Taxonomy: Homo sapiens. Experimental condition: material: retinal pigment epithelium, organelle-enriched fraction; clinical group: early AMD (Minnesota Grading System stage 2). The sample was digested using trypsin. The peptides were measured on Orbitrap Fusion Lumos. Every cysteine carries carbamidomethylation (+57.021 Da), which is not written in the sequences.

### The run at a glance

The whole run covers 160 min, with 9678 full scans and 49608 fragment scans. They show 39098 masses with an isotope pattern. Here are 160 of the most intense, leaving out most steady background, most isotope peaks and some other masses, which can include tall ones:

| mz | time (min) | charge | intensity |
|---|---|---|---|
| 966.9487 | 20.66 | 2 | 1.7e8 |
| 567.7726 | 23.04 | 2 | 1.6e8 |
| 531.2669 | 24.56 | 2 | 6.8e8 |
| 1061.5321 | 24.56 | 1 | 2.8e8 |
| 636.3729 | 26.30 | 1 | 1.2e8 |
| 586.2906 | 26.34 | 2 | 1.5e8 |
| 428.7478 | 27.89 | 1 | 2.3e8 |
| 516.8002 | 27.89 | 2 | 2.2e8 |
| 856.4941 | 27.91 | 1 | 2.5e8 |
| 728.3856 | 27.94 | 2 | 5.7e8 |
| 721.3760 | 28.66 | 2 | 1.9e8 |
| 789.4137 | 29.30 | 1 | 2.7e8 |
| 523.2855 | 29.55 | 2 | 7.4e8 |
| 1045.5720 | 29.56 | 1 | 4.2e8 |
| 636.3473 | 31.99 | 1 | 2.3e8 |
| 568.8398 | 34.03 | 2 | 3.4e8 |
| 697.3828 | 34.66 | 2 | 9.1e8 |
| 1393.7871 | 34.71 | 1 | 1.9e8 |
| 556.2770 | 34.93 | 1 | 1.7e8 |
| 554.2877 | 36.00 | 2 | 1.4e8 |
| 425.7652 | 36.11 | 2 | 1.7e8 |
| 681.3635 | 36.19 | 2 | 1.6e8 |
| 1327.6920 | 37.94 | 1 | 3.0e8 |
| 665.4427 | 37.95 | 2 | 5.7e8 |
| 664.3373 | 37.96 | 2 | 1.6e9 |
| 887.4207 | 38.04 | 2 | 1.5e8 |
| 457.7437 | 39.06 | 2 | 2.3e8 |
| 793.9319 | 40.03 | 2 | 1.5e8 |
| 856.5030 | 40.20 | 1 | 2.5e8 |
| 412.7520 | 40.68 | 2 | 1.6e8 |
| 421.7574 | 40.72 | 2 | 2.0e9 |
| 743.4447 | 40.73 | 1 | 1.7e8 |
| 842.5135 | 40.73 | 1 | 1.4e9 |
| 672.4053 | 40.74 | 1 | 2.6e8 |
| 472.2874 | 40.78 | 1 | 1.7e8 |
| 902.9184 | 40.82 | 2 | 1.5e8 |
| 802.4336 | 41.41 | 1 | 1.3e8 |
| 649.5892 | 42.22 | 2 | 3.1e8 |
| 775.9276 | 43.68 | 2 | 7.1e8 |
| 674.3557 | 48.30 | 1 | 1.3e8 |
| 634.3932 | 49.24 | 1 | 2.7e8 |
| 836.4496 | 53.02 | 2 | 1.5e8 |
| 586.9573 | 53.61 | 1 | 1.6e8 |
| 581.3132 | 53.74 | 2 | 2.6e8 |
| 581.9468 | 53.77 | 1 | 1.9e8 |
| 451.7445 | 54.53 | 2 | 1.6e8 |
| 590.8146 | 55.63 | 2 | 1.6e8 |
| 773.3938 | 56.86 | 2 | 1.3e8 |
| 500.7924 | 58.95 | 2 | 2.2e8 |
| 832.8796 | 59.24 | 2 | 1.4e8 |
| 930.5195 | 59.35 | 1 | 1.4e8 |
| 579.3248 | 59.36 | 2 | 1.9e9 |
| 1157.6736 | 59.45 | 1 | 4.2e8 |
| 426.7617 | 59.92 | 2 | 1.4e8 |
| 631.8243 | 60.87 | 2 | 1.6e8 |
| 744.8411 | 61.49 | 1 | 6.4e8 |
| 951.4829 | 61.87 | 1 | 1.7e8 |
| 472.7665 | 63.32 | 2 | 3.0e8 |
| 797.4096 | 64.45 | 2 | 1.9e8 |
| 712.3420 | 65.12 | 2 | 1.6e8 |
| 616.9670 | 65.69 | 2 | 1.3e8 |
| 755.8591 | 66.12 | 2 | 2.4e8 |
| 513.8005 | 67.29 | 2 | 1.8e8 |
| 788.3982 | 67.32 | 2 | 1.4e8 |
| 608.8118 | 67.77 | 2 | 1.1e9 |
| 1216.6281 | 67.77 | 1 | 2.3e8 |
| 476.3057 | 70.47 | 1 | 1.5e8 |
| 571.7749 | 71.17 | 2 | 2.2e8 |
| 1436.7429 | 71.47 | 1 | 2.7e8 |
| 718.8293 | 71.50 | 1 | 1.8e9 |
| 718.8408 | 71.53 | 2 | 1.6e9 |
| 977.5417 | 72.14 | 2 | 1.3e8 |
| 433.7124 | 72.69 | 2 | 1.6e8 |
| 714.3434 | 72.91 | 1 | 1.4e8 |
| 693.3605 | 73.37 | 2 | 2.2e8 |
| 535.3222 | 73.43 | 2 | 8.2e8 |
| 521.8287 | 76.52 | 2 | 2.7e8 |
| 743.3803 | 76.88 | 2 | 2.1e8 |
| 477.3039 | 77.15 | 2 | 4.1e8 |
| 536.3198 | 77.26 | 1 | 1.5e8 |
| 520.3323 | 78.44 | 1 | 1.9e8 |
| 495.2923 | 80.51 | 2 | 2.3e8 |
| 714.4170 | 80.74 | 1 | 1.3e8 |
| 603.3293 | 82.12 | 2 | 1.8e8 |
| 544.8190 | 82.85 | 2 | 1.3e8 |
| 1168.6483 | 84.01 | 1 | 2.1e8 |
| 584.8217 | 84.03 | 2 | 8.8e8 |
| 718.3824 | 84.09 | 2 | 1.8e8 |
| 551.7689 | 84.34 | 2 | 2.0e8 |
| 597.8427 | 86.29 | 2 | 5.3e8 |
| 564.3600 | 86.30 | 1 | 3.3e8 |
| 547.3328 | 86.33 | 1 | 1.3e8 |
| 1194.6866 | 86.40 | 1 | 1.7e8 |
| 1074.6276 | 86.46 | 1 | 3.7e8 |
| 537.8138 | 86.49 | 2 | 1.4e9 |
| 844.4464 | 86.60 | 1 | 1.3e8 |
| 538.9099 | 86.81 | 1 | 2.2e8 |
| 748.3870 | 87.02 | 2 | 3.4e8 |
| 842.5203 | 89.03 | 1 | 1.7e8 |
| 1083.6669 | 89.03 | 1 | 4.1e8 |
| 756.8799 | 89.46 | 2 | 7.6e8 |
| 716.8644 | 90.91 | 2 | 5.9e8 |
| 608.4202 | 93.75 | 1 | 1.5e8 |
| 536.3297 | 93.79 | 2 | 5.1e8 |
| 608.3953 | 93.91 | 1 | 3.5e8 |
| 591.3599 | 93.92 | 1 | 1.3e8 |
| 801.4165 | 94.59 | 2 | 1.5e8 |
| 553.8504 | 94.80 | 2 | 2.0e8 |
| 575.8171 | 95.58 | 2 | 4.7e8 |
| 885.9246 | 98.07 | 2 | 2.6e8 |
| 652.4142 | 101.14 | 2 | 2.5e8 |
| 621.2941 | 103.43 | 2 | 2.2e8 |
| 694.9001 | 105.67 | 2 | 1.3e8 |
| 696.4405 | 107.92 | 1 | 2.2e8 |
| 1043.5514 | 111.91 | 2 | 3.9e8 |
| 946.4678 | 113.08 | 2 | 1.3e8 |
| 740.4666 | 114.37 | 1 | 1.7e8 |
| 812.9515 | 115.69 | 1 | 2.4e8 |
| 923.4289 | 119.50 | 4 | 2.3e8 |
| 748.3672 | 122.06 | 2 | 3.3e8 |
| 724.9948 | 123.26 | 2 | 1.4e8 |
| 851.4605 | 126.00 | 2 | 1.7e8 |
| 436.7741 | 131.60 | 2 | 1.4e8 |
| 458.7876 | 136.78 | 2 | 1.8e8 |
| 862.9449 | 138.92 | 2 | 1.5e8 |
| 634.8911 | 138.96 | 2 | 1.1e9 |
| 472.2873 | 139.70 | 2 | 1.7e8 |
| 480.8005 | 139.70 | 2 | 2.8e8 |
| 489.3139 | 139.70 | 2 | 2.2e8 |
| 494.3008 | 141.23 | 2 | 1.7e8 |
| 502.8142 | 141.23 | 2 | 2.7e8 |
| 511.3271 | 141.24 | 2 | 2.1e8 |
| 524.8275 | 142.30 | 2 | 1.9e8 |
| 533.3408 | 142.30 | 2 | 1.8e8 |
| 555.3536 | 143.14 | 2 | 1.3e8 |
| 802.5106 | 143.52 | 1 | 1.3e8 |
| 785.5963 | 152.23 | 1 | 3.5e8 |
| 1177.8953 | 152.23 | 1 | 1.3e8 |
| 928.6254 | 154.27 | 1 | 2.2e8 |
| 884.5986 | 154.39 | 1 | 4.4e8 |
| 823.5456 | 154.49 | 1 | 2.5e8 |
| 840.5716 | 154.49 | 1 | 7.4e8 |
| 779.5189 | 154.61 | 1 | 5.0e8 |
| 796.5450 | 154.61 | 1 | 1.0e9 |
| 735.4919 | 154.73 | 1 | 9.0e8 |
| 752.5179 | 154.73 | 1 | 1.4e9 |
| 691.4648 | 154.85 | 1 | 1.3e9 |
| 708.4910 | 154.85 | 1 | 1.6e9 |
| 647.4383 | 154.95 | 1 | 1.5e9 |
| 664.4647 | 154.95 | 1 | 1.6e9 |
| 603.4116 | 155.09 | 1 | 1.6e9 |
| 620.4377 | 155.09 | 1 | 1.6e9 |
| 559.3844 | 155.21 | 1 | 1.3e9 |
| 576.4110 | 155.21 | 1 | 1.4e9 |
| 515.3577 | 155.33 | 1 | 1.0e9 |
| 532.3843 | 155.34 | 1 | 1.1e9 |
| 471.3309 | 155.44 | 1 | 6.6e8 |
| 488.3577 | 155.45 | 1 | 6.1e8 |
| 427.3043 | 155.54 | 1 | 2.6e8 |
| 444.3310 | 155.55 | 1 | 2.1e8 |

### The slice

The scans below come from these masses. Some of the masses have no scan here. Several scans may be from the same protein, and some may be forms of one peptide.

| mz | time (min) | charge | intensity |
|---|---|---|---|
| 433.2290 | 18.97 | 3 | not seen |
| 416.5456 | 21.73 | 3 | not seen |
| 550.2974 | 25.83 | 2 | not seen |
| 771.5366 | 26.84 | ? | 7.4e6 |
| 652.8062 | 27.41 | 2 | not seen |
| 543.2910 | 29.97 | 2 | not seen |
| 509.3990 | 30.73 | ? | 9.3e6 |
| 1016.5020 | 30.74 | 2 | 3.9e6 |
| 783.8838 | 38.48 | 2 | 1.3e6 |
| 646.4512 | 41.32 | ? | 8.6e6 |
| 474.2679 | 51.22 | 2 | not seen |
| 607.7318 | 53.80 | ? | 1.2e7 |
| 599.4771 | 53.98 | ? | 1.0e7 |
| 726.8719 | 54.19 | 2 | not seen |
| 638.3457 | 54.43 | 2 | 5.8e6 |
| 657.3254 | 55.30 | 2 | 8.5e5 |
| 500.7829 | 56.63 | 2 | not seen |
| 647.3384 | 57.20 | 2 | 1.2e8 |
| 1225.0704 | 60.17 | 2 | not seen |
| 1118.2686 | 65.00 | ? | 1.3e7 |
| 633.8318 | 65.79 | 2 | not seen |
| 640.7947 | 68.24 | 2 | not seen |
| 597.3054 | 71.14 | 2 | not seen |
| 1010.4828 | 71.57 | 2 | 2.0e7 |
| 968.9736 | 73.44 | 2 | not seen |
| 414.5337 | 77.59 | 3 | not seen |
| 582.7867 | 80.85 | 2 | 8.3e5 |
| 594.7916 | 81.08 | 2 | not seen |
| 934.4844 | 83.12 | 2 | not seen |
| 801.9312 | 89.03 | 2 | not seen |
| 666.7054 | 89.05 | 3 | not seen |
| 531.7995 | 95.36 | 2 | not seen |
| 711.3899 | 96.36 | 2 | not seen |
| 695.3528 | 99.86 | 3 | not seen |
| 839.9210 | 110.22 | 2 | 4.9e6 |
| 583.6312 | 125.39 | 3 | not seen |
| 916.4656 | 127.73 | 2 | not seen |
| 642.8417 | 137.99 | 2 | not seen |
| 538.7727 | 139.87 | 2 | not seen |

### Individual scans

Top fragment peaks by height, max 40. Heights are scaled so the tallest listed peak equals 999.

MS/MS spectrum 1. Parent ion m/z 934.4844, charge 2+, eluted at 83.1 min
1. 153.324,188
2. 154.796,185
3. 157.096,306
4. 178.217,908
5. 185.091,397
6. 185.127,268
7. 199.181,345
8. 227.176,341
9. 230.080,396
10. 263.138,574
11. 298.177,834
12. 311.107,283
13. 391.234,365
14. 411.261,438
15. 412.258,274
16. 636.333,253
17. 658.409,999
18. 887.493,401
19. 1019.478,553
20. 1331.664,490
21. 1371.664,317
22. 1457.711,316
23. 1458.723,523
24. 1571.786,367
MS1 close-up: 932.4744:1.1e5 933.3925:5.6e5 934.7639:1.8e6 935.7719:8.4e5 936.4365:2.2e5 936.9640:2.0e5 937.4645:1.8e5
Peptide call: SPILSSSASTSTLSSAKPF (high, 90%)
Identified fragments:
| m/z | ion |
|---|---|
| 157.096 | a2 |
| 185.091 | b2 |
| 263.138 | y2 |
| 298.177 | b3 |
| 391.234 | y3 |
| 411.261 | b4 |
| 636.333 | y6 |
| 1457.711 | y15 |
| 1458.723 | y15 isotope |

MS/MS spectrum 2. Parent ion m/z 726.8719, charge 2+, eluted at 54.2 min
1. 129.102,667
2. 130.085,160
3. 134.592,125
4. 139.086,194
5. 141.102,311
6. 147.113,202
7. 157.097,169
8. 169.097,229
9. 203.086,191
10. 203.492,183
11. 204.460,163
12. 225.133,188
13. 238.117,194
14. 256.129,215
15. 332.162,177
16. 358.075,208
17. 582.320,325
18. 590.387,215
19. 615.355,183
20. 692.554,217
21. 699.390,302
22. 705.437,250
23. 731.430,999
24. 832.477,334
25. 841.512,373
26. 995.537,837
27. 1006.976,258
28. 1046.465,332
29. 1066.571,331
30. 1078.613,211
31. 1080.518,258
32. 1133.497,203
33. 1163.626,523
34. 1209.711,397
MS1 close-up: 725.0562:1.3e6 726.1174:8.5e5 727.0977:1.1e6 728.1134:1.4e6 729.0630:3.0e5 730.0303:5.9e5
Peptide call: MASPAYTPLTTTAK (very high, 99%)
Identified fragments:
| m/z | ion |
|---|---|
| 129.102 | y1-H2O |
| 130.085 | y1-NH3 |
| 147.113 | y1 |
| 203.086 | b2 |
| 238.117 | internal ASP-H2O |
| 256.129 | internal ASP |
| 332.162 | internal PAY |
| 582.320 | y11++ |
| 731.430 | y7 |
| 832.477 | y8 |
| 995.537 | y9 |
| 1066.571 | y10 |
| 1163.626 | y11 |

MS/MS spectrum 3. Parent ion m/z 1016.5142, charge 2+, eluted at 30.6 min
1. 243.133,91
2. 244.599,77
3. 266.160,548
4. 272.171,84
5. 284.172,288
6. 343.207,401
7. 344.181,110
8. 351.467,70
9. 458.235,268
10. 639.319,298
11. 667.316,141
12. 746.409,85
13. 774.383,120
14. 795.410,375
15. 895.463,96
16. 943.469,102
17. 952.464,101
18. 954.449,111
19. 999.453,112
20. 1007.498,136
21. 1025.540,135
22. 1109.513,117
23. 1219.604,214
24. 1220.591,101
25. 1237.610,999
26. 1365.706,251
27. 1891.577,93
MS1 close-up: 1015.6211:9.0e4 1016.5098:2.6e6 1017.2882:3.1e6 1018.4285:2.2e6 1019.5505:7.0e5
Peptide call: IETWHKPDLGTQENVHK (high, 90%)
Identified fragments:
| m/z | ion |
|---|---|
| 243.133 | b2 |
| 266.160 | y2-H2O |
| 284.172 | y2 |
| 344.181 | b3 |
| 667.316 | b5 |
| 795.410 | b6 |
| 895.463 | y15++ |
| 943.469 | b16++ |
| 1007.498 | b8 |
| 1025.540 | y9 |
| 1219.604 | y11-H2O |
| 1220.591 | y11-NH3 |
| 1237.610 | y11 |
| 1365.706 | y12 |

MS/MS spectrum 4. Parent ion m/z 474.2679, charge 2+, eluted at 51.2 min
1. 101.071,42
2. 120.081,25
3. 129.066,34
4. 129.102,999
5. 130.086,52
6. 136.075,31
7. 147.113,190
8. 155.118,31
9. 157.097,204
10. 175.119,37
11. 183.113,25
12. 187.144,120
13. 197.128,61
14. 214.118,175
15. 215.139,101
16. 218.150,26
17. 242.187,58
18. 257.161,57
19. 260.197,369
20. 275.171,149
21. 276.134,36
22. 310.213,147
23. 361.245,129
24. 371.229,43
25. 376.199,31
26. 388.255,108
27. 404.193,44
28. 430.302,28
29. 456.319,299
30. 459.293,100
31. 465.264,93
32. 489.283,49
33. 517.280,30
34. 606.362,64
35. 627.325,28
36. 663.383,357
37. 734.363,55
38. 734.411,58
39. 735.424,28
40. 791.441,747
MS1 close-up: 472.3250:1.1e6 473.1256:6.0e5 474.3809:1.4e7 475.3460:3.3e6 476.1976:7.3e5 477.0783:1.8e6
Peptide call: GVGAGFALGAK (very high, 99%)
Identified fragments:
| m/z | ion |
|---|---|
| 101.071 | internal GA-CO |
| 120.081 | imm(F) |
| 129.066 | internal GA |
| 129.102 | a2 |
| 130.086 | y1-NH3 |
| 147.113 | y1 |
| 157.097 | b2 |
| 214.118 | b3 |
| 218.150 | y2 |
| 257.161 | y3-H2O |
| 275.171 | y3 |
| 276.134 | internal AGF |
| 371.229 | y4-NH3 |
| 388.255 | y4 |
| 459.293 | y5 |
| 465.264 | precursor-H2O++ |
| 606.362 | y6 |
| 663.383 | y7 |
| 791.441 | y9 |

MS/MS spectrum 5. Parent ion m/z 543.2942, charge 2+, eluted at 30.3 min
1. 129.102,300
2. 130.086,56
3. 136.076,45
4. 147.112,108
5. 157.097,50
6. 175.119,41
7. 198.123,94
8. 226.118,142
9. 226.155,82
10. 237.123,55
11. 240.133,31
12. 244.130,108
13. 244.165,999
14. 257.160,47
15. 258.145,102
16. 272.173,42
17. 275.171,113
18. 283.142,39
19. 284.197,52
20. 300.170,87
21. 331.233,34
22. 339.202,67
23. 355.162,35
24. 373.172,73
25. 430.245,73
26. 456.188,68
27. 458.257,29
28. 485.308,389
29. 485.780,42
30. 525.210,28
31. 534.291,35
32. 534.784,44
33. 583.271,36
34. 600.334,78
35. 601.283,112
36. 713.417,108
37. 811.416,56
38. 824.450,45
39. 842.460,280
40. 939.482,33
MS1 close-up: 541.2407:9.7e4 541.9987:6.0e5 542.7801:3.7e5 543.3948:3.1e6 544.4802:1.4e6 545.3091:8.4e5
Peptide call: DKEGTPPLTK (high, 85%)
Identified fragments:
| m/z | ion |
|---|---|
| 129.102 | y1-H2O |
| 130.086 | y1-NH3 |
| 147.112 | y1 |
| 226.118 | b2-H2O |
| 244.130 | b2 |
| 355.162 | b3-H2O |
| 373.172 | b3 |
| 485.780 | y9++ |
| 534.291 | precursor-H2O++ |
| 534.784 | precursor-NH3++ |
| 713.417 | y7 |
| 824.450 | y8-H2O |
| 842.460 | y8 |
| 939.482 | b9 |

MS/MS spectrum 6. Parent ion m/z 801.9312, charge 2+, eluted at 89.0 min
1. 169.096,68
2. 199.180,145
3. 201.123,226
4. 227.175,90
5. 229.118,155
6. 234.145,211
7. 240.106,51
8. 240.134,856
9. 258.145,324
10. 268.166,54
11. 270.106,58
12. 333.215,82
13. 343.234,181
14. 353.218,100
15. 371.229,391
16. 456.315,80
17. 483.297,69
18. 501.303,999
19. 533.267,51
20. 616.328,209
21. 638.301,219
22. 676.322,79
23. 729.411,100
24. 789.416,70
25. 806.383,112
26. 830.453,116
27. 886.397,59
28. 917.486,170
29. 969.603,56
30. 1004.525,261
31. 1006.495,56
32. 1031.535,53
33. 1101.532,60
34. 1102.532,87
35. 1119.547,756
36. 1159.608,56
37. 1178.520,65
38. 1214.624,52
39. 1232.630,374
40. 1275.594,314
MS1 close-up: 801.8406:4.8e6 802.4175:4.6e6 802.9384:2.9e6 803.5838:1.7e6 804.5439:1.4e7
Peptide call: GSLLIDSSTIDPAVSK (very high, 99%)
Identified fragments:
| m/z | ion |
|---|---|
| 169.096 | internal PA |
| 199.180 | internal LL-CO |
| 201.123 | internal SL |
| 227.175 | internal LL |
| 234.145 | y2 |
| 240.134 | b3-H2O |
| 258.145 | b3 |
| 268.166 | internal PAV |
| 333.215 | y3 |
| 343.234 | a4 |
| 353.218 | b4-H2O |
| 371.229 | b4 |
| 483.297 | y5-H2O |
| 501.303 | y5 |
| 616.328 | y6 |
| 729.411 | y7 |
| 830.453 | y8 |
| 917.486 | y9 |
| 1004.525 | y10 |
| 1101.532 | y11-H2O |
| 1102.532 | y11-NH3 |
| 1119.547 | y11 |
| 1214.624 | y12-H2O |
| 1232.630 | y12 |
Probably mixed in: DLVPGDTVCLSVGDR (2+, m/z 801.89): b2 229.118, y5 533.267, y7 806.383, y9 1006.495, y12 1275.594

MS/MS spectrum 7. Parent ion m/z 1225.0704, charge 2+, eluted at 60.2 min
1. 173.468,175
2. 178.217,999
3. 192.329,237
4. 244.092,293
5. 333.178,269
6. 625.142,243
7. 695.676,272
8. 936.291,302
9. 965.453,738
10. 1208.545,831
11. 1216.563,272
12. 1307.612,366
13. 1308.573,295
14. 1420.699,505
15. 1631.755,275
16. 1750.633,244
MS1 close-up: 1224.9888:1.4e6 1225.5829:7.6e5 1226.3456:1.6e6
Peptide call: NETGGGEGVEVLVNEPYEKDGEK (high, 90%)
Identified fragments:
| m/z | ion |
|---|---|
| 244.092 | b2 |
| 333.178 | y3 |
| 965.453 | y8 |
| 1208.545 | y10 |
| 1216.563 | precursor-NH3++ |
| 1307.612 | y11 |
| 1420.699 | y12 |

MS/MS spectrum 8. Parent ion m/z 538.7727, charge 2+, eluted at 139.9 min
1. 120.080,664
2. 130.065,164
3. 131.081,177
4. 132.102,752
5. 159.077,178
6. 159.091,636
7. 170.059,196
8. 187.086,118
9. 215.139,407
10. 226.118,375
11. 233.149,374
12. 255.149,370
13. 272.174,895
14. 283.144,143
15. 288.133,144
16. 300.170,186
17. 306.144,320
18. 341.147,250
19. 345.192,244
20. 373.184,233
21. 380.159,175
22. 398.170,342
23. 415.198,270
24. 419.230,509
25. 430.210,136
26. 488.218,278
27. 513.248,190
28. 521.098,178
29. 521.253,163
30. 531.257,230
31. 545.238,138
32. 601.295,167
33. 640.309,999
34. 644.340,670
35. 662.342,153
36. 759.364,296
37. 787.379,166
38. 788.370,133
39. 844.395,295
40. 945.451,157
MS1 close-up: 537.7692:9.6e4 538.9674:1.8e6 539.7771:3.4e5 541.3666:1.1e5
Peptide call: WLDPGAFGTL (very high, 99%)
Identified fragments:
| m/z | ion |
|---|---|
| 120.080 | imm(F) |
| 131.081 | internal GT-CO |
| 132.102 | y1 |
| 159.077 | internal GT |
| 159.091 | imm(W) |
| 215.139 | y2-H2O |
| 226.118 | internal PGA |
| 233.149 | y2 |
| 272.174 | a2 |
| 288.133 | internal FGT-H2O |
| 300.170 | b2 |
| 306.144 | internal FGT |
| 341.147 | internal DPGA |
| 373.184 | internal PGAF |
| 415.198 | b3 |
| 419.230 | y4-H2O |
| 430.210 | internal PGAFG |
| 531.257 | internal PGAFGT |
| 640.309 | b6 |
| 644.340 | y7-H2O |
| 662.342 | y7 |
| 759.364 | y8-H2O |
| 787.379 | b7 |
| 844.395 | b8 |
| 945.451 | b9 |

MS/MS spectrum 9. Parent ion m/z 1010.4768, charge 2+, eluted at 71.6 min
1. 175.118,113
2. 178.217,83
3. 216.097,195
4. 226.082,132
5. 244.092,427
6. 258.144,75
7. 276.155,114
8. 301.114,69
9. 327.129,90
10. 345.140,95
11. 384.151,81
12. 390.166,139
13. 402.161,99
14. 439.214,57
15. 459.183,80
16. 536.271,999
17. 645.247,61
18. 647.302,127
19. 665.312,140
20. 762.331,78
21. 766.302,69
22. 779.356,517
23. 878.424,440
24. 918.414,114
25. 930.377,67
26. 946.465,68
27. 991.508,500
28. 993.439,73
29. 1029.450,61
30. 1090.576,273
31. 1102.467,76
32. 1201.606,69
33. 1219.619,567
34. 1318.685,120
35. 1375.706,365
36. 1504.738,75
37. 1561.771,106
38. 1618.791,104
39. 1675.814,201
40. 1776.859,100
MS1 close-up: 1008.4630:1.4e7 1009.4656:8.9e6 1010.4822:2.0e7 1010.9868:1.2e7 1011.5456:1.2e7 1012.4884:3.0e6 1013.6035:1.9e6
Compared with scan 7, this peptide measures about 429.19 Da lighter. Recurring here: scan 7's b2. Shifted by that mass: that scan's y8 to 536.271 (y4 here), y10 to 779.356 (y6 here), y11 to 878.424 (y7 here), y12 to 991.508 (y8 here).
Peptide call: NETGGGEGVEVLVNEPYEK (very high, 99%)
Identified fragments:
| m/z | ion |
|---|---|
| 216.097 | a2 |
| 226.082 | b2-H2O |
| 244.092 | b2 |
| 258.144 | y2-H2O |
| 276.155 | y2 |
| 301.114 | internal GGGE |
| 327.129 | b3-H2O |
| 345.140 | b3 |
| 384.151 | b4-H2O |
| 390.166 | internal EPY |
| 402.161 | b4 |
| 439.214 | y3 |
| 459.183 | b5 |
| 536.271 | y4 |
| 645.247 | b7 |
| 647.302 | y5-H2O |
| 665.312 | y5 |
| 762.331 | y6-NH3 |
| 779.356 | y6 |
| 878.424 | y7 |
| 930.377 | b10 |
| 991.508 | y8 |
| 1029.450 | b11 |
| 1090.576 | y9 |
| 1201.606 | y10-H2O |
| 1219.619 | y10 |
| 1318.685 | y11 |
| 1375.706 | y12 |
| 1504.738 | y13 |
| 1561.771 | y14 |
| 1618.791 | y15 |
| 1675.814 | y16 |
| 1776.859 | y17 |

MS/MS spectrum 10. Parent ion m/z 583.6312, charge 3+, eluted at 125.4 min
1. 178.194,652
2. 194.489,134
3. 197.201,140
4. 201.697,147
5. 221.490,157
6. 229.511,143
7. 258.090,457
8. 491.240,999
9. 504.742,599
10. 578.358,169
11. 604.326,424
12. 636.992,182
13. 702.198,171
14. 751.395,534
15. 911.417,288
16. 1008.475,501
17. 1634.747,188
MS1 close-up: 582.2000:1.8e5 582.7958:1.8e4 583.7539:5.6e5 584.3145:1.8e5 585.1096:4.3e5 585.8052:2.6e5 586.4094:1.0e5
Peptide call: AAVETLGVPCFLGGMAR (high, 90%)
Identified fragments:
| m/z | ion |
|---|---|
| 258.090 | internal PC |
| 491.240 | y5 |
| 504.742 | y9++ |
| 604.326 | y6 |
| 751.395 | y7 |
| 911.417 | y8 |
| 1008.475 | y9 |

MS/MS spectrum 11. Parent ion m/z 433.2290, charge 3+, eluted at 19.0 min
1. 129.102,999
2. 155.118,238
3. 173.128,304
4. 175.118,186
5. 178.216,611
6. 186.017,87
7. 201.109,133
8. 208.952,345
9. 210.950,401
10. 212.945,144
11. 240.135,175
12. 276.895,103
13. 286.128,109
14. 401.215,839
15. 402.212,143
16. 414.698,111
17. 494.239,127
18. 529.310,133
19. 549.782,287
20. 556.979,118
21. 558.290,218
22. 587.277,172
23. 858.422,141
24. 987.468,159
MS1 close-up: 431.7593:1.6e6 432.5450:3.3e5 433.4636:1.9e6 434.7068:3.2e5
Peptide call: no peptide assigned

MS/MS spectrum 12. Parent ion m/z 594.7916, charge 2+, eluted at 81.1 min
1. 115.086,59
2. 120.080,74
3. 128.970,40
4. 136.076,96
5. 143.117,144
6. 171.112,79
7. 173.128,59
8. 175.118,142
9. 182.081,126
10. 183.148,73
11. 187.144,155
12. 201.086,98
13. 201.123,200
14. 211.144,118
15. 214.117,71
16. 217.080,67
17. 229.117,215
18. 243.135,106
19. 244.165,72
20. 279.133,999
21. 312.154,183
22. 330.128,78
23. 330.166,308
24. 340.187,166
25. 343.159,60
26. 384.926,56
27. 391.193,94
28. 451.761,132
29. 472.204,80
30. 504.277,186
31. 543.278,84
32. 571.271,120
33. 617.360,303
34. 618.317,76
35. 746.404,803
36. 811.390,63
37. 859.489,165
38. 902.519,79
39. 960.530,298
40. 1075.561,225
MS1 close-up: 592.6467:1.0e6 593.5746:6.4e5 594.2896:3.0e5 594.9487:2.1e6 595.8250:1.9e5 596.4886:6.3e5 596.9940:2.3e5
Peptide call: AAAEEVPIEPY (very high, 99%)
Identified fragments:
| m/z | ion |
|---|---|
| 115.086 | a2 |
| 136.076 | imm(Y) |
| 182.081 | y1 |
| 214.117 | b3 |
| 279.133 | y2 |
| 330.128 | internal AEE |
| 340.187 | internal PIE |
| 343.159 | b4 |
| 472.204 | b5 |
| 543.278 | a6 |
| 571.271 | b6 |
| 618.317 | y5 |

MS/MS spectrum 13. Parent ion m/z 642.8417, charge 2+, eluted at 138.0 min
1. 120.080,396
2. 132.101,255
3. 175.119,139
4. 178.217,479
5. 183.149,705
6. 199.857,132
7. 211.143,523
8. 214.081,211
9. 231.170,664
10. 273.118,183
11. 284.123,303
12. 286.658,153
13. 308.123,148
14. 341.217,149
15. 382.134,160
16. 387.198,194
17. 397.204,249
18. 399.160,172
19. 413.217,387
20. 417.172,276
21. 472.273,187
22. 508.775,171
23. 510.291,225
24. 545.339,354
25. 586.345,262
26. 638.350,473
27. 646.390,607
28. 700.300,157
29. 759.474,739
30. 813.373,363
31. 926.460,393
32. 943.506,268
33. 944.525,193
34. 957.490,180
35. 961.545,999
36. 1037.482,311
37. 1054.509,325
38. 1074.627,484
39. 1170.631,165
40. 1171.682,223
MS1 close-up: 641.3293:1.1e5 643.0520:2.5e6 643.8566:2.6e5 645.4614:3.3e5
Peptide call: GSSGQPADLLQVL (very high, 99%)
Identified fragments:
| m/z | ion |
|---|---|
| 132.101 | y1 |
| 214.081 | b3-H2O |
| 231.170 | y2 |
| 273.118 | internal SGQ |
| 284.123 | internal PAD |
| 341.217 | y3-H2O |
| 399.160 | b5-H2O |
| 417.172 | b5 |
| 510.291 | internal PADLL |
| 638.350 | internal PADLLQ |
| 700.300 | b8 |
| 813.373 | b9 |
| 926.460 | b10 |
| 1037.482 | b11-NH3 |
| 1054.509 | b11 |

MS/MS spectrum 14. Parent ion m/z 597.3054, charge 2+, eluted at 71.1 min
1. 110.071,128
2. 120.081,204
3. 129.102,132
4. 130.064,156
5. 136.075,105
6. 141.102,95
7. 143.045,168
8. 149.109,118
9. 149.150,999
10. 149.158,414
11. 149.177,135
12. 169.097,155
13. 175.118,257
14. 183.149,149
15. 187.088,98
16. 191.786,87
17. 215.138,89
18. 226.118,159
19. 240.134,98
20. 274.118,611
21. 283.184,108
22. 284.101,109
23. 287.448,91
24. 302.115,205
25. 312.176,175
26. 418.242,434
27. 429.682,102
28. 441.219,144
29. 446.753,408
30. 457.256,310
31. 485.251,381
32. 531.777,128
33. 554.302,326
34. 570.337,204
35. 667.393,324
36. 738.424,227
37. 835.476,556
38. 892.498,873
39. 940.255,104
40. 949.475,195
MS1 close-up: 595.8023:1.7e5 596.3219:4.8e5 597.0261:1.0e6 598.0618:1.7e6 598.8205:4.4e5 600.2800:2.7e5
Peptide call: DWGPALLEHR (very high, 99%)
Identified fragments:
| m/z | ion |
|---|---|
| 110.071 | imm(H) |
| 141.102 | internal PA-CO |
| 169.097 | internal PA |
| 175.118 | y1 |
| 226.118 | internal GPA |
| 274.118 | a2 |
| 284.101 | b2-H2O |
| 302.115 | b2 |
| 312.176 | y2 |
| 418.242 | y7++ |
| 441.219 | y3 |
| 446.753 | y8++ |
| 554.302 | y4 |
| 667.393 | y5 |
| 738.424 | y6 |
| 835.476 | y7 |
| 892.498 | y8 |

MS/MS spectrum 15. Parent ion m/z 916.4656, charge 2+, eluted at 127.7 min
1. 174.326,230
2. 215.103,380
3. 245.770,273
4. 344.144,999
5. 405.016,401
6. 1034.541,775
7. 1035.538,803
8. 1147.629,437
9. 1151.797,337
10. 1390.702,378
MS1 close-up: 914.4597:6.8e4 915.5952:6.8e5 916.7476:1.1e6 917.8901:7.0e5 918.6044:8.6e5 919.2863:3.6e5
Peptide call: VDEVNQIMETNLWLK (high, 90%)
Identified fragments:
| m/z | ion |
|---|---|
| 215.103 | b2 |
| 344.144 | b3 |
| 1034.541 | y8 |
| 1035.538 | y8 isotope |
| 1147.629 | y9 |

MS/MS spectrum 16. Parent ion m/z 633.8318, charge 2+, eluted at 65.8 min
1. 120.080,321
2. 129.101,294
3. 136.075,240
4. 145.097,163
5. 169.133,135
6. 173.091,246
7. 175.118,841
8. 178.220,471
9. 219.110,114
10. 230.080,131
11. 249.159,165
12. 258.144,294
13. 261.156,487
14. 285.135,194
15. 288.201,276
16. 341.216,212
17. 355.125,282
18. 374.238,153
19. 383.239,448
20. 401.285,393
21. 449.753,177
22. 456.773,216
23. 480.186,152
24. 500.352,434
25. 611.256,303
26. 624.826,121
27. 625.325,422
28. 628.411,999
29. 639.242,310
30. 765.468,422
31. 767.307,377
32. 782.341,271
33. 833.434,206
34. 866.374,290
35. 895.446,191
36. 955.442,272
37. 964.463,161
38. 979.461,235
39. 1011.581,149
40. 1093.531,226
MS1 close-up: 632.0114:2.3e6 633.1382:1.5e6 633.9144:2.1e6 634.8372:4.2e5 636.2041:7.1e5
Peptide call: [Gln->pyro-Glu]-QAGDFHQVIIR (very high, 99%)
Identified fragments:
| m/z | ion |
|---|---|
| 120.080 | imm(F) |
| 175.118 | y1 |
| 285.135 | internal FH |
| 288.201 | y2 |
| 341.216 | internal QVI |
| 355.125 | b4 |
| 383.239 | y6++ |
| 401.285 | y3 |
| 456.773 | y7++ |
| 500.352 | y4 |
| 611.256 | a6 |
| 624.826 | precursor-H2O++ |
| 628.411 | y5 |
| 639.242 | b6 |
| 765.468 | y6 |
| 767.307 | b7 |
| 866.374 | b8 |
| 979.461 | b9 |

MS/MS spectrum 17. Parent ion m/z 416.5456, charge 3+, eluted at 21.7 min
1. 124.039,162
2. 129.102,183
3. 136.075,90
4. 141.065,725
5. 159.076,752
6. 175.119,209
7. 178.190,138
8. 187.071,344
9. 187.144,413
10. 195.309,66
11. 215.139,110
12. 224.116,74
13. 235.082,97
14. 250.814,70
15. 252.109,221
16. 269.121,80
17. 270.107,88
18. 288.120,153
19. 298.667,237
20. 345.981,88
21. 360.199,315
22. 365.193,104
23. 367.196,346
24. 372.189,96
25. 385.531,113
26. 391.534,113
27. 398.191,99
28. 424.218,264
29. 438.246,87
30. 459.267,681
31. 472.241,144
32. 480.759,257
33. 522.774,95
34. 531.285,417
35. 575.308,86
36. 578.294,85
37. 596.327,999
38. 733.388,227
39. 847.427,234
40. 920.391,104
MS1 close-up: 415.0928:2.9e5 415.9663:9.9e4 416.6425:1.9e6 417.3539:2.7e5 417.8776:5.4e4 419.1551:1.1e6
Peptide call: GETLNHHVNAR (very high, 99%)
Identified fragments:
| m/z | ion |
|---|---|
| 159.076 | a2 |
| 175.119 | y1 |
| 187.071 | b2 |
| 187.144 | internal TL-CO |
| 215.139 | internal TL |
| 224.116 | internal NH-CO |
| 252.109 | internal NH |
| 270.107 | b3-H2O |
| 288.120 | b3 |
| 298.667 | y5++ |
| 360.199 | y3 |
| 365.193 | internal LNH |
| 367.196 | y6++ |
| 424.218 | y7++ |
| 459.267 | y4 |
| 472.241 | y8-NH3++ |
| 480.759 | y8++ |
| 522.774 | y9-NH3++ |
| 531.285 | y9++ |
| 596.327 | y5 |
| 733.388 | y6 |
| 847.427 | y7 |

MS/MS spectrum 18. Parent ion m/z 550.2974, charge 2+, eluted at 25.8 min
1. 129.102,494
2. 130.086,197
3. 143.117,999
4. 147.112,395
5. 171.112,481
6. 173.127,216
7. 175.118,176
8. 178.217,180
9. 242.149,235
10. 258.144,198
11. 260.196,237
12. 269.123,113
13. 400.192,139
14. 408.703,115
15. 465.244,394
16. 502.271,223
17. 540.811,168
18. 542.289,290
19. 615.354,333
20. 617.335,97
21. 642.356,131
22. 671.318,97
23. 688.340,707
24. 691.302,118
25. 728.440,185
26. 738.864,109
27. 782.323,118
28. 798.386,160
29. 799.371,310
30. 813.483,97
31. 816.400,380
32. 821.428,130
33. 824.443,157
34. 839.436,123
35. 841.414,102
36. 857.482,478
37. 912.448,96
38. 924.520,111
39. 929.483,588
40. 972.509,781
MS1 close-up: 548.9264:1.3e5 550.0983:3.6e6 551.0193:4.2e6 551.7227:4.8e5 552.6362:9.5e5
Peptide call: AVIQHFQEK (very high, 99%)
Identified fragments:
| m/z | ion |
|---|---|
| 129.102 | y1-H2O |
| 130.086 | y1-NH3 |
| 143.117 | a2 |
| 147.112 | y1 |
| 171.112 | b2 |
| 242.149 | internal IQ |
| 258.144 | y2-H2O |
| 400.192 | y6-NH3++ |
| 408.703 | y6++ |
| 465.244 | y7++ |
| 671.318 | y5-NH3 |
| 688.340 | y5 |
| 798.386 | y6-H2O |
| 799.371 | y6-NH3 |
| 816.400 | y6 |
| 824.443 | b7 |
| 912.448 | y7-NH3 |
| 929.483 | y7 |

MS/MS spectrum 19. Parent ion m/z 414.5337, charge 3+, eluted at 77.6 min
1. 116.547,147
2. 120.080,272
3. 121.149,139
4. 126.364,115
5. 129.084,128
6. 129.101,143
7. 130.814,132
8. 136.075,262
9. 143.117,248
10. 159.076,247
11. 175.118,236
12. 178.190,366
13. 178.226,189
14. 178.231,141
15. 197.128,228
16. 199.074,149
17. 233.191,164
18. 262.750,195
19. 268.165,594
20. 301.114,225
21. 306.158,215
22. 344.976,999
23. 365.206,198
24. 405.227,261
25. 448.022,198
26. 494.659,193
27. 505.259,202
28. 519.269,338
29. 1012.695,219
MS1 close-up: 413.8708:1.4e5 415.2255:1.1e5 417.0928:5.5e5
Peptide call: unassigned

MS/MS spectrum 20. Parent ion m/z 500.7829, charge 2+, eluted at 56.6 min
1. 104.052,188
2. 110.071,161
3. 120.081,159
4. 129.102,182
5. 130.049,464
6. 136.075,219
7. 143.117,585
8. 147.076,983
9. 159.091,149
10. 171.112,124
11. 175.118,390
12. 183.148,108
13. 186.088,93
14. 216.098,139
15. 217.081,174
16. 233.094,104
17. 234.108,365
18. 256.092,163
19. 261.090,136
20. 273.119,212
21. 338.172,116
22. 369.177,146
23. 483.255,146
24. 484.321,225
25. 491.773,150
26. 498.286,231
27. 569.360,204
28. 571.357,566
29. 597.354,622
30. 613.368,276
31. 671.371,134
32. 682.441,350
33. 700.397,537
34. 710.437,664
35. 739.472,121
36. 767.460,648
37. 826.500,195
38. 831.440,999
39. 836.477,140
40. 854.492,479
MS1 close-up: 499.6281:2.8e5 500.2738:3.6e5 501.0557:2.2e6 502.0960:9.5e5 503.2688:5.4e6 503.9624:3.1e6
Peptide call: RPLMVLGSQ (very high, 99%)
Identified fragments:
| m/z | ion |
|---|---|
| 104.052 | imm(M) |
| 130.049 | y1-NH3 |
| 143.117 | internal LG-CO |
| 147.076 | y1 |
| 171.112 | internal LG |
| 216.098 | y2-H2O |
| 217.081 | y2-NH3 |
| 234.108 | y2 |
| 273.119 | y3-H2O |
| 498.286 | b4 |
| 569.360 | a5 |
| 597.354 | b5 |
| 682.441 | a6 |
| 710.437 | b6 |
| 767.460 | b7 |
| 826.500 | a8 |
| 836.477 | b8-H2O |
| 854.492 | b8 |

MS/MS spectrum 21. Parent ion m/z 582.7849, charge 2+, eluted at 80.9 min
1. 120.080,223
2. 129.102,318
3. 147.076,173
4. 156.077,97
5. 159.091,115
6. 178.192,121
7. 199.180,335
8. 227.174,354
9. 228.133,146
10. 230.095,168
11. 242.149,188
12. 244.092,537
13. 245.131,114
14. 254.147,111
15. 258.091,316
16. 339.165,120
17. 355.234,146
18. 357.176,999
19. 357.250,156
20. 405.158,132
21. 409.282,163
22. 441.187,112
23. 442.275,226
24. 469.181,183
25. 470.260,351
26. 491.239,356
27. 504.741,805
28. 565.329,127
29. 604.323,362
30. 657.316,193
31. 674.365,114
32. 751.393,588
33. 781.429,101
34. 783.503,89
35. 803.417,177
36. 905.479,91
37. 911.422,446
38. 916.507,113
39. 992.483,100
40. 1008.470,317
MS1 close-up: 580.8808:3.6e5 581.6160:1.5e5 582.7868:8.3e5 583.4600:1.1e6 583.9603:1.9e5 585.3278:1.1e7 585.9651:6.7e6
Against scan 10, this peptide measures about 584.32 Da lighter. Shared peaks include scan 10's y5, y6, y7, y8, y9 and y9++.
Peptide call: GVPCFLGGMAR (very high, 99%)
Identified fragments:
| m/z | ion |
|---|---|
| 120.080 | imm(F) |
| 129.102 | a2 |
| 228.133 | internal LGG |
| 254.147 | b3 |
| 405.158 | internal PCF |
| 491.239 | y5 |
| 504.741 | y9++ |
| 604.323 | y6 |
| 751.393 | y7 |
| 911.422 | y8 |
| 1008.470 | y9 |

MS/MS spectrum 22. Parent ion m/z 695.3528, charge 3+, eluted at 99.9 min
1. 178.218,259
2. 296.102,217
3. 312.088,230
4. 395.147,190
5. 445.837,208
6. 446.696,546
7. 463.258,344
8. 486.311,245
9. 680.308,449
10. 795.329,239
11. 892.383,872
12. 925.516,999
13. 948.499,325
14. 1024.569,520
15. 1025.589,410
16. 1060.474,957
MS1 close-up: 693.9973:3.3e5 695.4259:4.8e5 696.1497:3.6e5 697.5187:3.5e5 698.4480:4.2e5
Peptide call: EDRESLQMAVGPFLHILE (low, 60%)
Identified fragments:
| m/z | ion |
|---|---|
| 463.258 | y8++ |
| 925.516 | y8 |
| 1024.569 | y9 |
| 1060.474 | b9 |

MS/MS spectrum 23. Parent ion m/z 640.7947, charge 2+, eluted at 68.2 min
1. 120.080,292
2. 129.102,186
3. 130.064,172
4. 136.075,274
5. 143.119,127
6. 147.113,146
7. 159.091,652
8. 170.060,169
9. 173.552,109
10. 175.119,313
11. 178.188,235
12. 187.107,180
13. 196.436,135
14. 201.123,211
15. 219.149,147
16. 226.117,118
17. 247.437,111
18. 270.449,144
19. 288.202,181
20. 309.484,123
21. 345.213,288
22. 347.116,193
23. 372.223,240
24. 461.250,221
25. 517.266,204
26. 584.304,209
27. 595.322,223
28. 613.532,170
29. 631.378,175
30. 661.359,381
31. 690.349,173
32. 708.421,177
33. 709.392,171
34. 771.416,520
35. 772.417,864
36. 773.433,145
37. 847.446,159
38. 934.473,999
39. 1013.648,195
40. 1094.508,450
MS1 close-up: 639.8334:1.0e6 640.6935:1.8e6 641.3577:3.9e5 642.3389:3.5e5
Peptide call: WCSWSLSQAR (very high, 99%)
Identified fragments:
| m/z | ion |
|---|---|
| 159.091 | imm(W) |
| 175.119 | y1 |
| 347.116 | b2 |
| 461.250 | y4 |
| 661.359 | y6 |
| 847.446 | y7 |
| 934.473 | y8 |
| 1094.508 | y9 |

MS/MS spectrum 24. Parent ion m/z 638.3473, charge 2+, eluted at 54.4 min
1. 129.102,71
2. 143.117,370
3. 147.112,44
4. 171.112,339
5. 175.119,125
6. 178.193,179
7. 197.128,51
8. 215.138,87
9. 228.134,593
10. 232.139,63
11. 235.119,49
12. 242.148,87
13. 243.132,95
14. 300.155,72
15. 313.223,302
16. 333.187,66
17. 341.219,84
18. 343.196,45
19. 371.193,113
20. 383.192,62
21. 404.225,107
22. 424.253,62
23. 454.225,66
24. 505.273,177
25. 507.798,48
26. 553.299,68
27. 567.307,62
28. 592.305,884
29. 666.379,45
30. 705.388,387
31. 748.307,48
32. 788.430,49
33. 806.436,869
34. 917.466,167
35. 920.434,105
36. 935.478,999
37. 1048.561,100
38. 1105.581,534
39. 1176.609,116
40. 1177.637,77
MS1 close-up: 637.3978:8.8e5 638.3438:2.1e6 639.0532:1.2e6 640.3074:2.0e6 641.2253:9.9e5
Peptide call: VAGLETISTATGR (very high, 99%)
Identified fragments:
| m/z | ion |
|---|---|
| 143.117 | a2 |
| 171.112 | b2 |
| 175.119 | y1 |
| 197.128 | internal TI-H2O |
| 215.138 | internal TI |
| 228.134 | b3 |
| 232.139 | y2 |
| 242.148 | internal AGL |
| 243.132 | internal LE |
| 300.155 | internal GLE |
| 313.223 | a4 |
| 333.187 | y3 |
| 341.219 | b4 |
| 371.193 | internal AGLE |
| 404.225 | y4 |
| 505.273 | y5 |
| 553.299 | y11++ |
| 592.305 | y6 |
| 666.379 | b7-H2O |
| 705.388 | y7 |
| 788.430 | y8-H2O |
| 806.436 | y8 |
| 917.466 | y9-H2O |
| 935.478 | y9 |
| 1048.561 | y10 |
| 1105.581 | y11 |

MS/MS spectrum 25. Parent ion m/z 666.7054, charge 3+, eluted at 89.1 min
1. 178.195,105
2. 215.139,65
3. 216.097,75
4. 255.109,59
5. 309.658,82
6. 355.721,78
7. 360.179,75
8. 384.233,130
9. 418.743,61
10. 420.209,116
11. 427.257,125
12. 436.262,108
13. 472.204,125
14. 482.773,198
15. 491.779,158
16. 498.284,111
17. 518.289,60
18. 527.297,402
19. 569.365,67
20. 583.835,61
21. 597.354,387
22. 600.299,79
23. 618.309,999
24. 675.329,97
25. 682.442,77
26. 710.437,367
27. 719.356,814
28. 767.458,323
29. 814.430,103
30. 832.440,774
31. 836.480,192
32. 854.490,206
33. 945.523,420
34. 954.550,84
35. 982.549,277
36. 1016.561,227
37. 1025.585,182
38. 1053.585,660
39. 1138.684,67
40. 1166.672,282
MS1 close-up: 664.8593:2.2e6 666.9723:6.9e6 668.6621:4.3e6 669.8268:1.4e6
Compared with scan 20, the neutral mass is about 997.54 Da heavier. The peaks in common include that scan's b4, b5, b6, b7 and b8.
Peptide call: RPLMVLGSQALLTPTSADK (very high, 99%)
Identified fragments:
| m/z | ion |
|---|---|
| 215.139 | internal LT |
| 216.097 | internal SQ |
| 309.658 | y6++ |
| 355.721 | b6++ |
| 360.179 | y7++ |
| 384.233 | b7++ |
| 418.743 | b8-H2O++ |
| 420.209 | y4 |
| 472.204 | internal PTSAD |
| 482.773 | b9-H2O++ |
| 491.779 | b9++ |
| 498.284 | b4 |
| 518.289 | b10-H2O++ |
| 527.297 | b10++ |
| 583.835 | b11++ |
| 597.354 | b5 |
| 600.299 | y6-H2O |
| 618.309 | y6 |
| 682.442 | a6 |
| 710.437 | b6 |
| 719.356 | y7 |
| 767.458 | b7 |
| 814.430 | y8-H2O |
| 832.440 | y8 |
| 836.480 | b8-H2O |
| 854.490 | b8 |
| 945.523 | y9 |
| 954.550 | a9 |
| 982.549 | b9 |
| 1016.561 | y10 |
| 1025.585 | a10 |
| 1053.585 | b10 |
| 1166.672 | b11 |

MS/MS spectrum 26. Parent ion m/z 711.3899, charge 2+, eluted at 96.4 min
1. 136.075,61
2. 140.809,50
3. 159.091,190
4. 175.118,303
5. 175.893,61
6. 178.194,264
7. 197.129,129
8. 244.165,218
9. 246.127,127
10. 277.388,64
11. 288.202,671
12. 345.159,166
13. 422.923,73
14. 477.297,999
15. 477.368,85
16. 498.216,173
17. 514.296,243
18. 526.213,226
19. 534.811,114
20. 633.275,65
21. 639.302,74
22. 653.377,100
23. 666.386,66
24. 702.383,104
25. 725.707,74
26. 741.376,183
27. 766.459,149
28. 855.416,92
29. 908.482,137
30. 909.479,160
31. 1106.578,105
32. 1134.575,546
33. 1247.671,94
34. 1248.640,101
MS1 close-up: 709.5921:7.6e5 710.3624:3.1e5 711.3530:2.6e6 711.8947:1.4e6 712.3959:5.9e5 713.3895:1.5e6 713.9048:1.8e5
Peptide call: [Gln->pyro-Glu]-QIEDGLLRPELR (very high, 99%)
Identified fragments:
| m/z | ion |
|---|---|
| 175.118 | y1 |
| 197.129 | a2 |
| 288.202 | y2 |
| 477.297 | y8++ |
| 498.216 | a5 |
| 514.296 | y4 |
| 526.213 | b5 |
| 534.811 | y9++ |
| 639.302 | b6 |
| 653.377 | y5-NH3 |
| 702.383 | precursor-H2O++ |
| 766.459 | y6-NH3 |
| 908.482 | b8 |
| 1106.578 | a10 |
| 1134.575 | b10 |
| 1247.671 | b11 |

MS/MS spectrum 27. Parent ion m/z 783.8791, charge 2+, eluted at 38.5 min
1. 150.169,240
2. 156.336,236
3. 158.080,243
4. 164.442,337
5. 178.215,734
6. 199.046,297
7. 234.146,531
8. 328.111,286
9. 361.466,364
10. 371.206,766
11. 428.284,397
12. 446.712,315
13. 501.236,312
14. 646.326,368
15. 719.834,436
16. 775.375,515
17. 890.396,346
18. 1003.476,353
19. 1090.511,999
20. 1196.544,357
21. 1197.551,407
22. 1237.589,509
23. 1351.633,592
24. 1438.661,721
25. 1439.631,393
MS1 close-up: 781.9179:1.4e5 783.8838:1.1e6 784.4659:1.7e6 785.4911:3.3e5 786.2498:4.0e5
Peptide call: KSNFSLEDFQHSK (very high, 99%)
Identified fragments:
| m/z | ion |
|---|---|
| 234.146 | y2 |
| 371.206 | y3 |
| 646.326 | y5 |
| 719.834 | y12++ |
| 775.375 | precursor-NH3++ |
| 890.396 | y7 |
| 1003.476 | y8 |
| 1090.511 | y9 |
| 1196.544 | b10 |
| 1197.551 | b10 isotope |
| 1237.589 | y10 |
| 1351.633 | y11 |
| 1438.661 | y12 |

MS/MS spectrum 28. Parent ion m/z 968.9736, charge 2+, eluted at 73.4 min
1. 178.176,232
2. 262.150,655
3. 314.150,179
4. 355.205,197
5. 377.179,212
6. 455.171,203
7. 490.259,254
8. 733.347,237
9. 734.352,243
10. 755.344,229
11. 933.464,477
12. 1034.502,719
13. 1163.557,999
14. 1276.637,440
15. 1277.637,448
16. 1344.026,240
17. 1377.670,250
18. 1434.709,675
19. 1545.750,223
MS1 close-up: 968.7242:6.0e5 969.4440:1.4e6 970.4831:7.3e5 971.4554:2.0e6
Peptide call: LSSSQGTIETSLQDIDSR (very high, 99%)
Identified fragments:
| m/z | ion |
|---|---|
| 262.150 | y2 |
| 377.179 | y3 |
| 490.259 | y4 |
| 733.347 | y6 |
| 933.464 | y8 |
| 1034.502 | y9 |
| 1163.557 | y10 |
| 1276.637 | y11 |
| 1277.637 | y11 isotope |
| 1377.670 | y12 |
| 1434.709 | y13 |
| 1545.750 | y14-NH3 |

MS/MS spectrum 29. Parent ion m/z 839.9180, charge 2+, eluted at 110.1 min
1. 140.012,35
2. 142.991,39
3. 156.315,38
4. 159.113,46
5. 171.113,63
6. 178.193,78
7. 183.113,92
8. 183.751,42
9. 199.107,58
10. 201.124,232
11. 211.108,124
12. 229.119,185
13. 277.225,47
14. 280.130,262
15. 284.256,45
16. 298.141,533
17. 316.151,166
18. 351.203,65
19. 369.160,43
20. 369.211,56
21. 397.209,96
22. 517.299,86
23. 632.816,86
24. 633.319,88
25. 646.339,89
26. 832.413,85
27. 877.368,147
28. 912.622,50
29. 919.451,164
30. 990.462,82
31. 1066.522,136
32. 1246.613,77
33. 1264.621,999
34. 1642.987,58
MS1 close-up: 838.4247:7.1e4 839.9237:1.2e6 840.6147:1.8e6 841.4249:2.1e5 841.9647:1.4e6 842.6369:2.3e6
Peptide call: EVSVPTFSWEEIQK (very high, 99%)
Identified fragments:
| m/z | ion |
|---|---|
| 171.113 | internal PT-CO |
| 199.107 | internal PT |
| 201.124 | a2 |
| 211.108 | b2-H2O |
| 229.119 | b2 |
| 298.141 | b3-H2O |
| 316.151 | b3 |
| 397.209 | b4-H2O |
| 517.299 | y4 |
| 632.816 | y10++ |
| 633.319 | y10++ isotope |
| 646.339 | y5 |
| 832.413 | y6 |
| 919.451 | y7 |
| 1066.522 | y8 |
| 1246.613 | y10-H2O |
| 1264.621 | y10 |

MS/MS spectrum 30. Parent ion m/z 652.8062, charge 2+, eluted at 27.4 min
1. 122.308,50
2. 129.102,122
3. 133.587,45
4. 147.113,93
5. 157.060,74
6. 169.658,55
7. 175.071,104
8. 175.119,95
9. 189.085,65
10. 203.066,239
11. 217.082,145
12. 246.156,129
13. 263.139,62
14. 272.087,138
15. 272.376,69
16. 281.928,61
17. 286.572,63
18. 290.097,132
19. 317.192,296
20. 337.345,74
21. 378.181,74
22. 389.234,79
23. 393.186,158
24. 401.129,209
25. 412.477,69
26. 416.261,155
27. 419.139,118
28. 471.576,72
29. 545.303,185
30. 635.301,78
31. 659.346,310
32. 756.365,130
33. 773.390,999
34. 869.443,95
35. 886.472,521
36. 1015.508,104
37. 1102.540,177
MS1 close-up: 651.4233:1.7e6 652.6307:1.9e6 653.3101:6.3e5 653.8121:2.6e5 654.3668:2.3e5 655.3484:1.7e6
Peptide call: none found

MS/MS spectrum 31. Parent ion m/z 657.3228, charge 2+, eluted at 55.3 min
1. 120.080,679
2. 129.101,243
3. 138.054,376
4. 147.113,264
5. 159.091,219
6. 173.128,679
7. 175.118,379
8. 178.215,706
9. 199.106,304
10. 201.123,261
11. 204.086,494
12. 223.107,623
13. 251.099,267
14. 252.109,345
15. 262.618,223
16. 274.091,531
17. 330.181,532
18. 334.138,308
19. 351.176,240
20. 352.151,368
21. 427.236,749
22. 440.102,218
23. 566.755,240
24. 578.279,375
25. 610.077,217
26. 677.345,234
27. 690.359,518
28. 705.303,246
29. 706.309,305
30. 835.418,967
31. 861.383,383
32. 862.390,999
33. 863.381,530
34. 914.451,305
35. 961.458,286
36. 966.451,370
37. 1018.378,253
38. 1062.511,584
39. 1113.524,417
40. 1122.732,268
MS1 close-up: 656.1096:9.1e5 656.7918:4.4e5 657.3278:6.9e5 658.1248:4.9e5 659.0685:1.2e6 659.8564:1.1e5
Peptide call: VTFMSAVSSQEK (very high, 99%)
Identified fragments:
| m/z | ion |
|---|---|
| 120.080 | imm(F) |
| 129.101 | y1-H2O |
| 147.113 | y1 |
| 173.128 | a2 |
| 201.123 | b2 |
| 330.181 | b3-H2O |
| 578.279 | y5 |
| 677.345 | y6 |
| 835.418 | y8 |
| 966.451 | y9 |
| 1113.524 | y10 |

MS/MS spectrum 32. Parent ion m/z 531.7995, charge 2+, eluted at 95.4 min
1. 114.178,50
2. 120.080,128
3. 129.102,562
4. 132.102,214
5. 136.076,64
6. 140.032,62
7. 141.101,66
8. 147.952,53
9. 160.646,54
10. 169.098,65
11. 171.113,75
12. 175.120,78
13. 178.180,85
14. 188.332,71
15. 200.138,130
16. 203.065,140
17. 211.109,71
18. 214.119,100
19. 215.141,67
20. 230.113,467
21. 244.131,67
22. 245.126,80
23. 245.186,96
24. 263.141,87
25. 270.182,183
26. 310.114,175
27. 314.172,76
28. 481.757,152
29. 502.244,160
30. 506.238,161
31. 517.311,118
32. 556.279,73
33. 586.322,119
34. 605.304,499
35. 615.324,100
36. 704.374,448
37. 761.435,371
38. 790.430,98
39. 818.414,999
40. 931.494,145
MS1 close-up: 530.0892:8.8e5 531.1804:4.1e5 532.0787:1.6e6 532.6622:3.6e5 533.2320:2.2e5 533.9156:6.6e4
Peptide call: DGHPVVVNIL (very high, 99%)
Identified fragments:
| m/z | ion |
|---|---|
| 132.102 | y1 |
| 214.119 | internal VN |
| 245.186 | y2 |
| 310.114 | b3 |
| 506.238 | b5 |
| 605.304 | b6 |
| 704.374 | b7 |
| 818.414 | b8 |
| 931.494 | b9 |

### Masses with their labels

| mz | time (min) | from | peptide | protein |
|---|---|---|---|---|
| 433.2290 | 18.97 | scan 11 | unassigned | - |
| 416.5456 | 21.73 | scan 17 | GETLNHHVNAR | RDH13 |
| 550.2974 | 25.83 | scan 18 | AVIQHFQEK | APP |
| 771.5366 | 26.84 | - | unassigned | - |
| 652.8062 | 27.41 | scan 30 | unassigned | - |
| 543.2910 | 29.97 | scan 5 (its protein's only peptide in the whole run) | DKEGTPPLTK | KMT2A (rests on one peptide) |
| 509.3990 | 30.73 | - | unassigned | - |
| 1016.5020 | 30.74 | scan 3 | IETWHKPDLGTQENVHK | PITPNA |
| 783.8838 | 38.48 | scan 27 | KSNFSLEDFQHSK | HSD17B7 |
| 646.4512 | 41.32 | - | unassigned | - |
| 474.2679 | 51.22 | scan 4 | GVGAGFALGAK | ILVBL |
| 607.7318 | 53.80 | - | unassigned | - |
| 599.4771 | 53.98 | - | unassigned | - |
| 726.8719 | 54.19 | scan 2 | MASPAYTPLTTTAK | PPFIBP2 |
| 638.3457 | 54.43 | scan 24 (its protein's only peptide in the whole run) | VAGLETISTATGR | TM7SF2 (rests on one peptide) |
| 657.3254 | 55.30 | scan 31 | VTFMSAVSSQEK | LNPEP |
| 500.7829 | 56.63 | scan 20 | RPLMVLGSQ | ILVBL |
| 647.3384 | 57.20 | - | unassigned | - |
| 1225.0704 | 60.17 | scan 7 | NETGGGEGVEVLVNEPYEKDGEK | PITPNA |
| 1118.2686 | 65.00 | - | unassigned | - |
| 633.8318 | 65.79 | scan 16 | [Gln->pyro-Glu]-QAGDFHQVIIR | CPVL |
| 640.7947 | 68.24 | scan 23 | WCSWSLSQAR | SLC3A2 |
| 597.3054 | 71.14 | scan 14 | DWGPALLEHR | SLC6A9 |
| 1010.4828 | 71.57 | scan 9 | NETGGGEGVEVLVNEPYEK | PITPNA |
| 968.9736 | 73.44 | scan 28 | LSSSQGTIETSLQDIDSR | TBK1 |
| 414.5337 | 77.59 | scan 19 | unassigned | - |
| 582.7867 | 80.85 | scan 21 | GVPCFLGGMAR | ILVBL |
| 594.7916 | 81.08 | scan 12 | AAAEEVPIEPY | BCKDHB |
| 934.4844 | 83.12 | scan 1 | SPILSSSASTSTLSSAKPF | TEX2 |
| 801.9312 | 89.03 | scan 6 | GSLLIDSSTIDPAVSK | HIBADH |
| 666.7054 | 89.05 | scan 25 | RPLMVLGSQALLTPTSADK | ILVBL |
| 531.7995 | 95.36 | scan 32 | DGHPVVVNIL | ILVBL |
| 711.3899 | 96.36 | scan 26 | [Gln->pyro-Glu]-QIEDGLLRPELR | SLC4A5 |
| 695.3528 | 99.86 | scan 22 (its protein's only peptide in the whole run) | EDRESLQMAVGPFLHILE (uncertain) | ACP6, if the peptide is right (rests on one peptide) |
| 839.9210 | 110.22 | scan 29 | EVSVPTFSWEEIQK | FADS2 |
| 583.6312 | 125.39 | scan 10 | AAVETLGVPCFLGGMAR | ILVBL |
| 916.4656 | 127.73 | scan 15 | VDEVNQIMETNLWLK | CHRNA3 |
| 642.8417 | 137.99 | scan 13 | GSSGQPADLLQVL | SLC39A12 |
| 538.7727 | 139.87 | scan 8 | WLDPGAFGTL | ILVBL |

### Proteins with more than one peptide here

- Scans 3, 7 and 9: 3 peptides of Phosphatidylinositol transfer protein alpha isoform (PITPNA, Q00169). These scans cover residues 32-54 and 111-127 of its 270 residues.
- Scans 4, 8, 10, 20, 21, 25 and 32: 7 peptides of 2-hydroxyacyl-CoA lyase 2 (ILVBL, A1L0T0). These scans cover residues 285-303, 306-322, 487-507 and 610-619 of its 632 residues.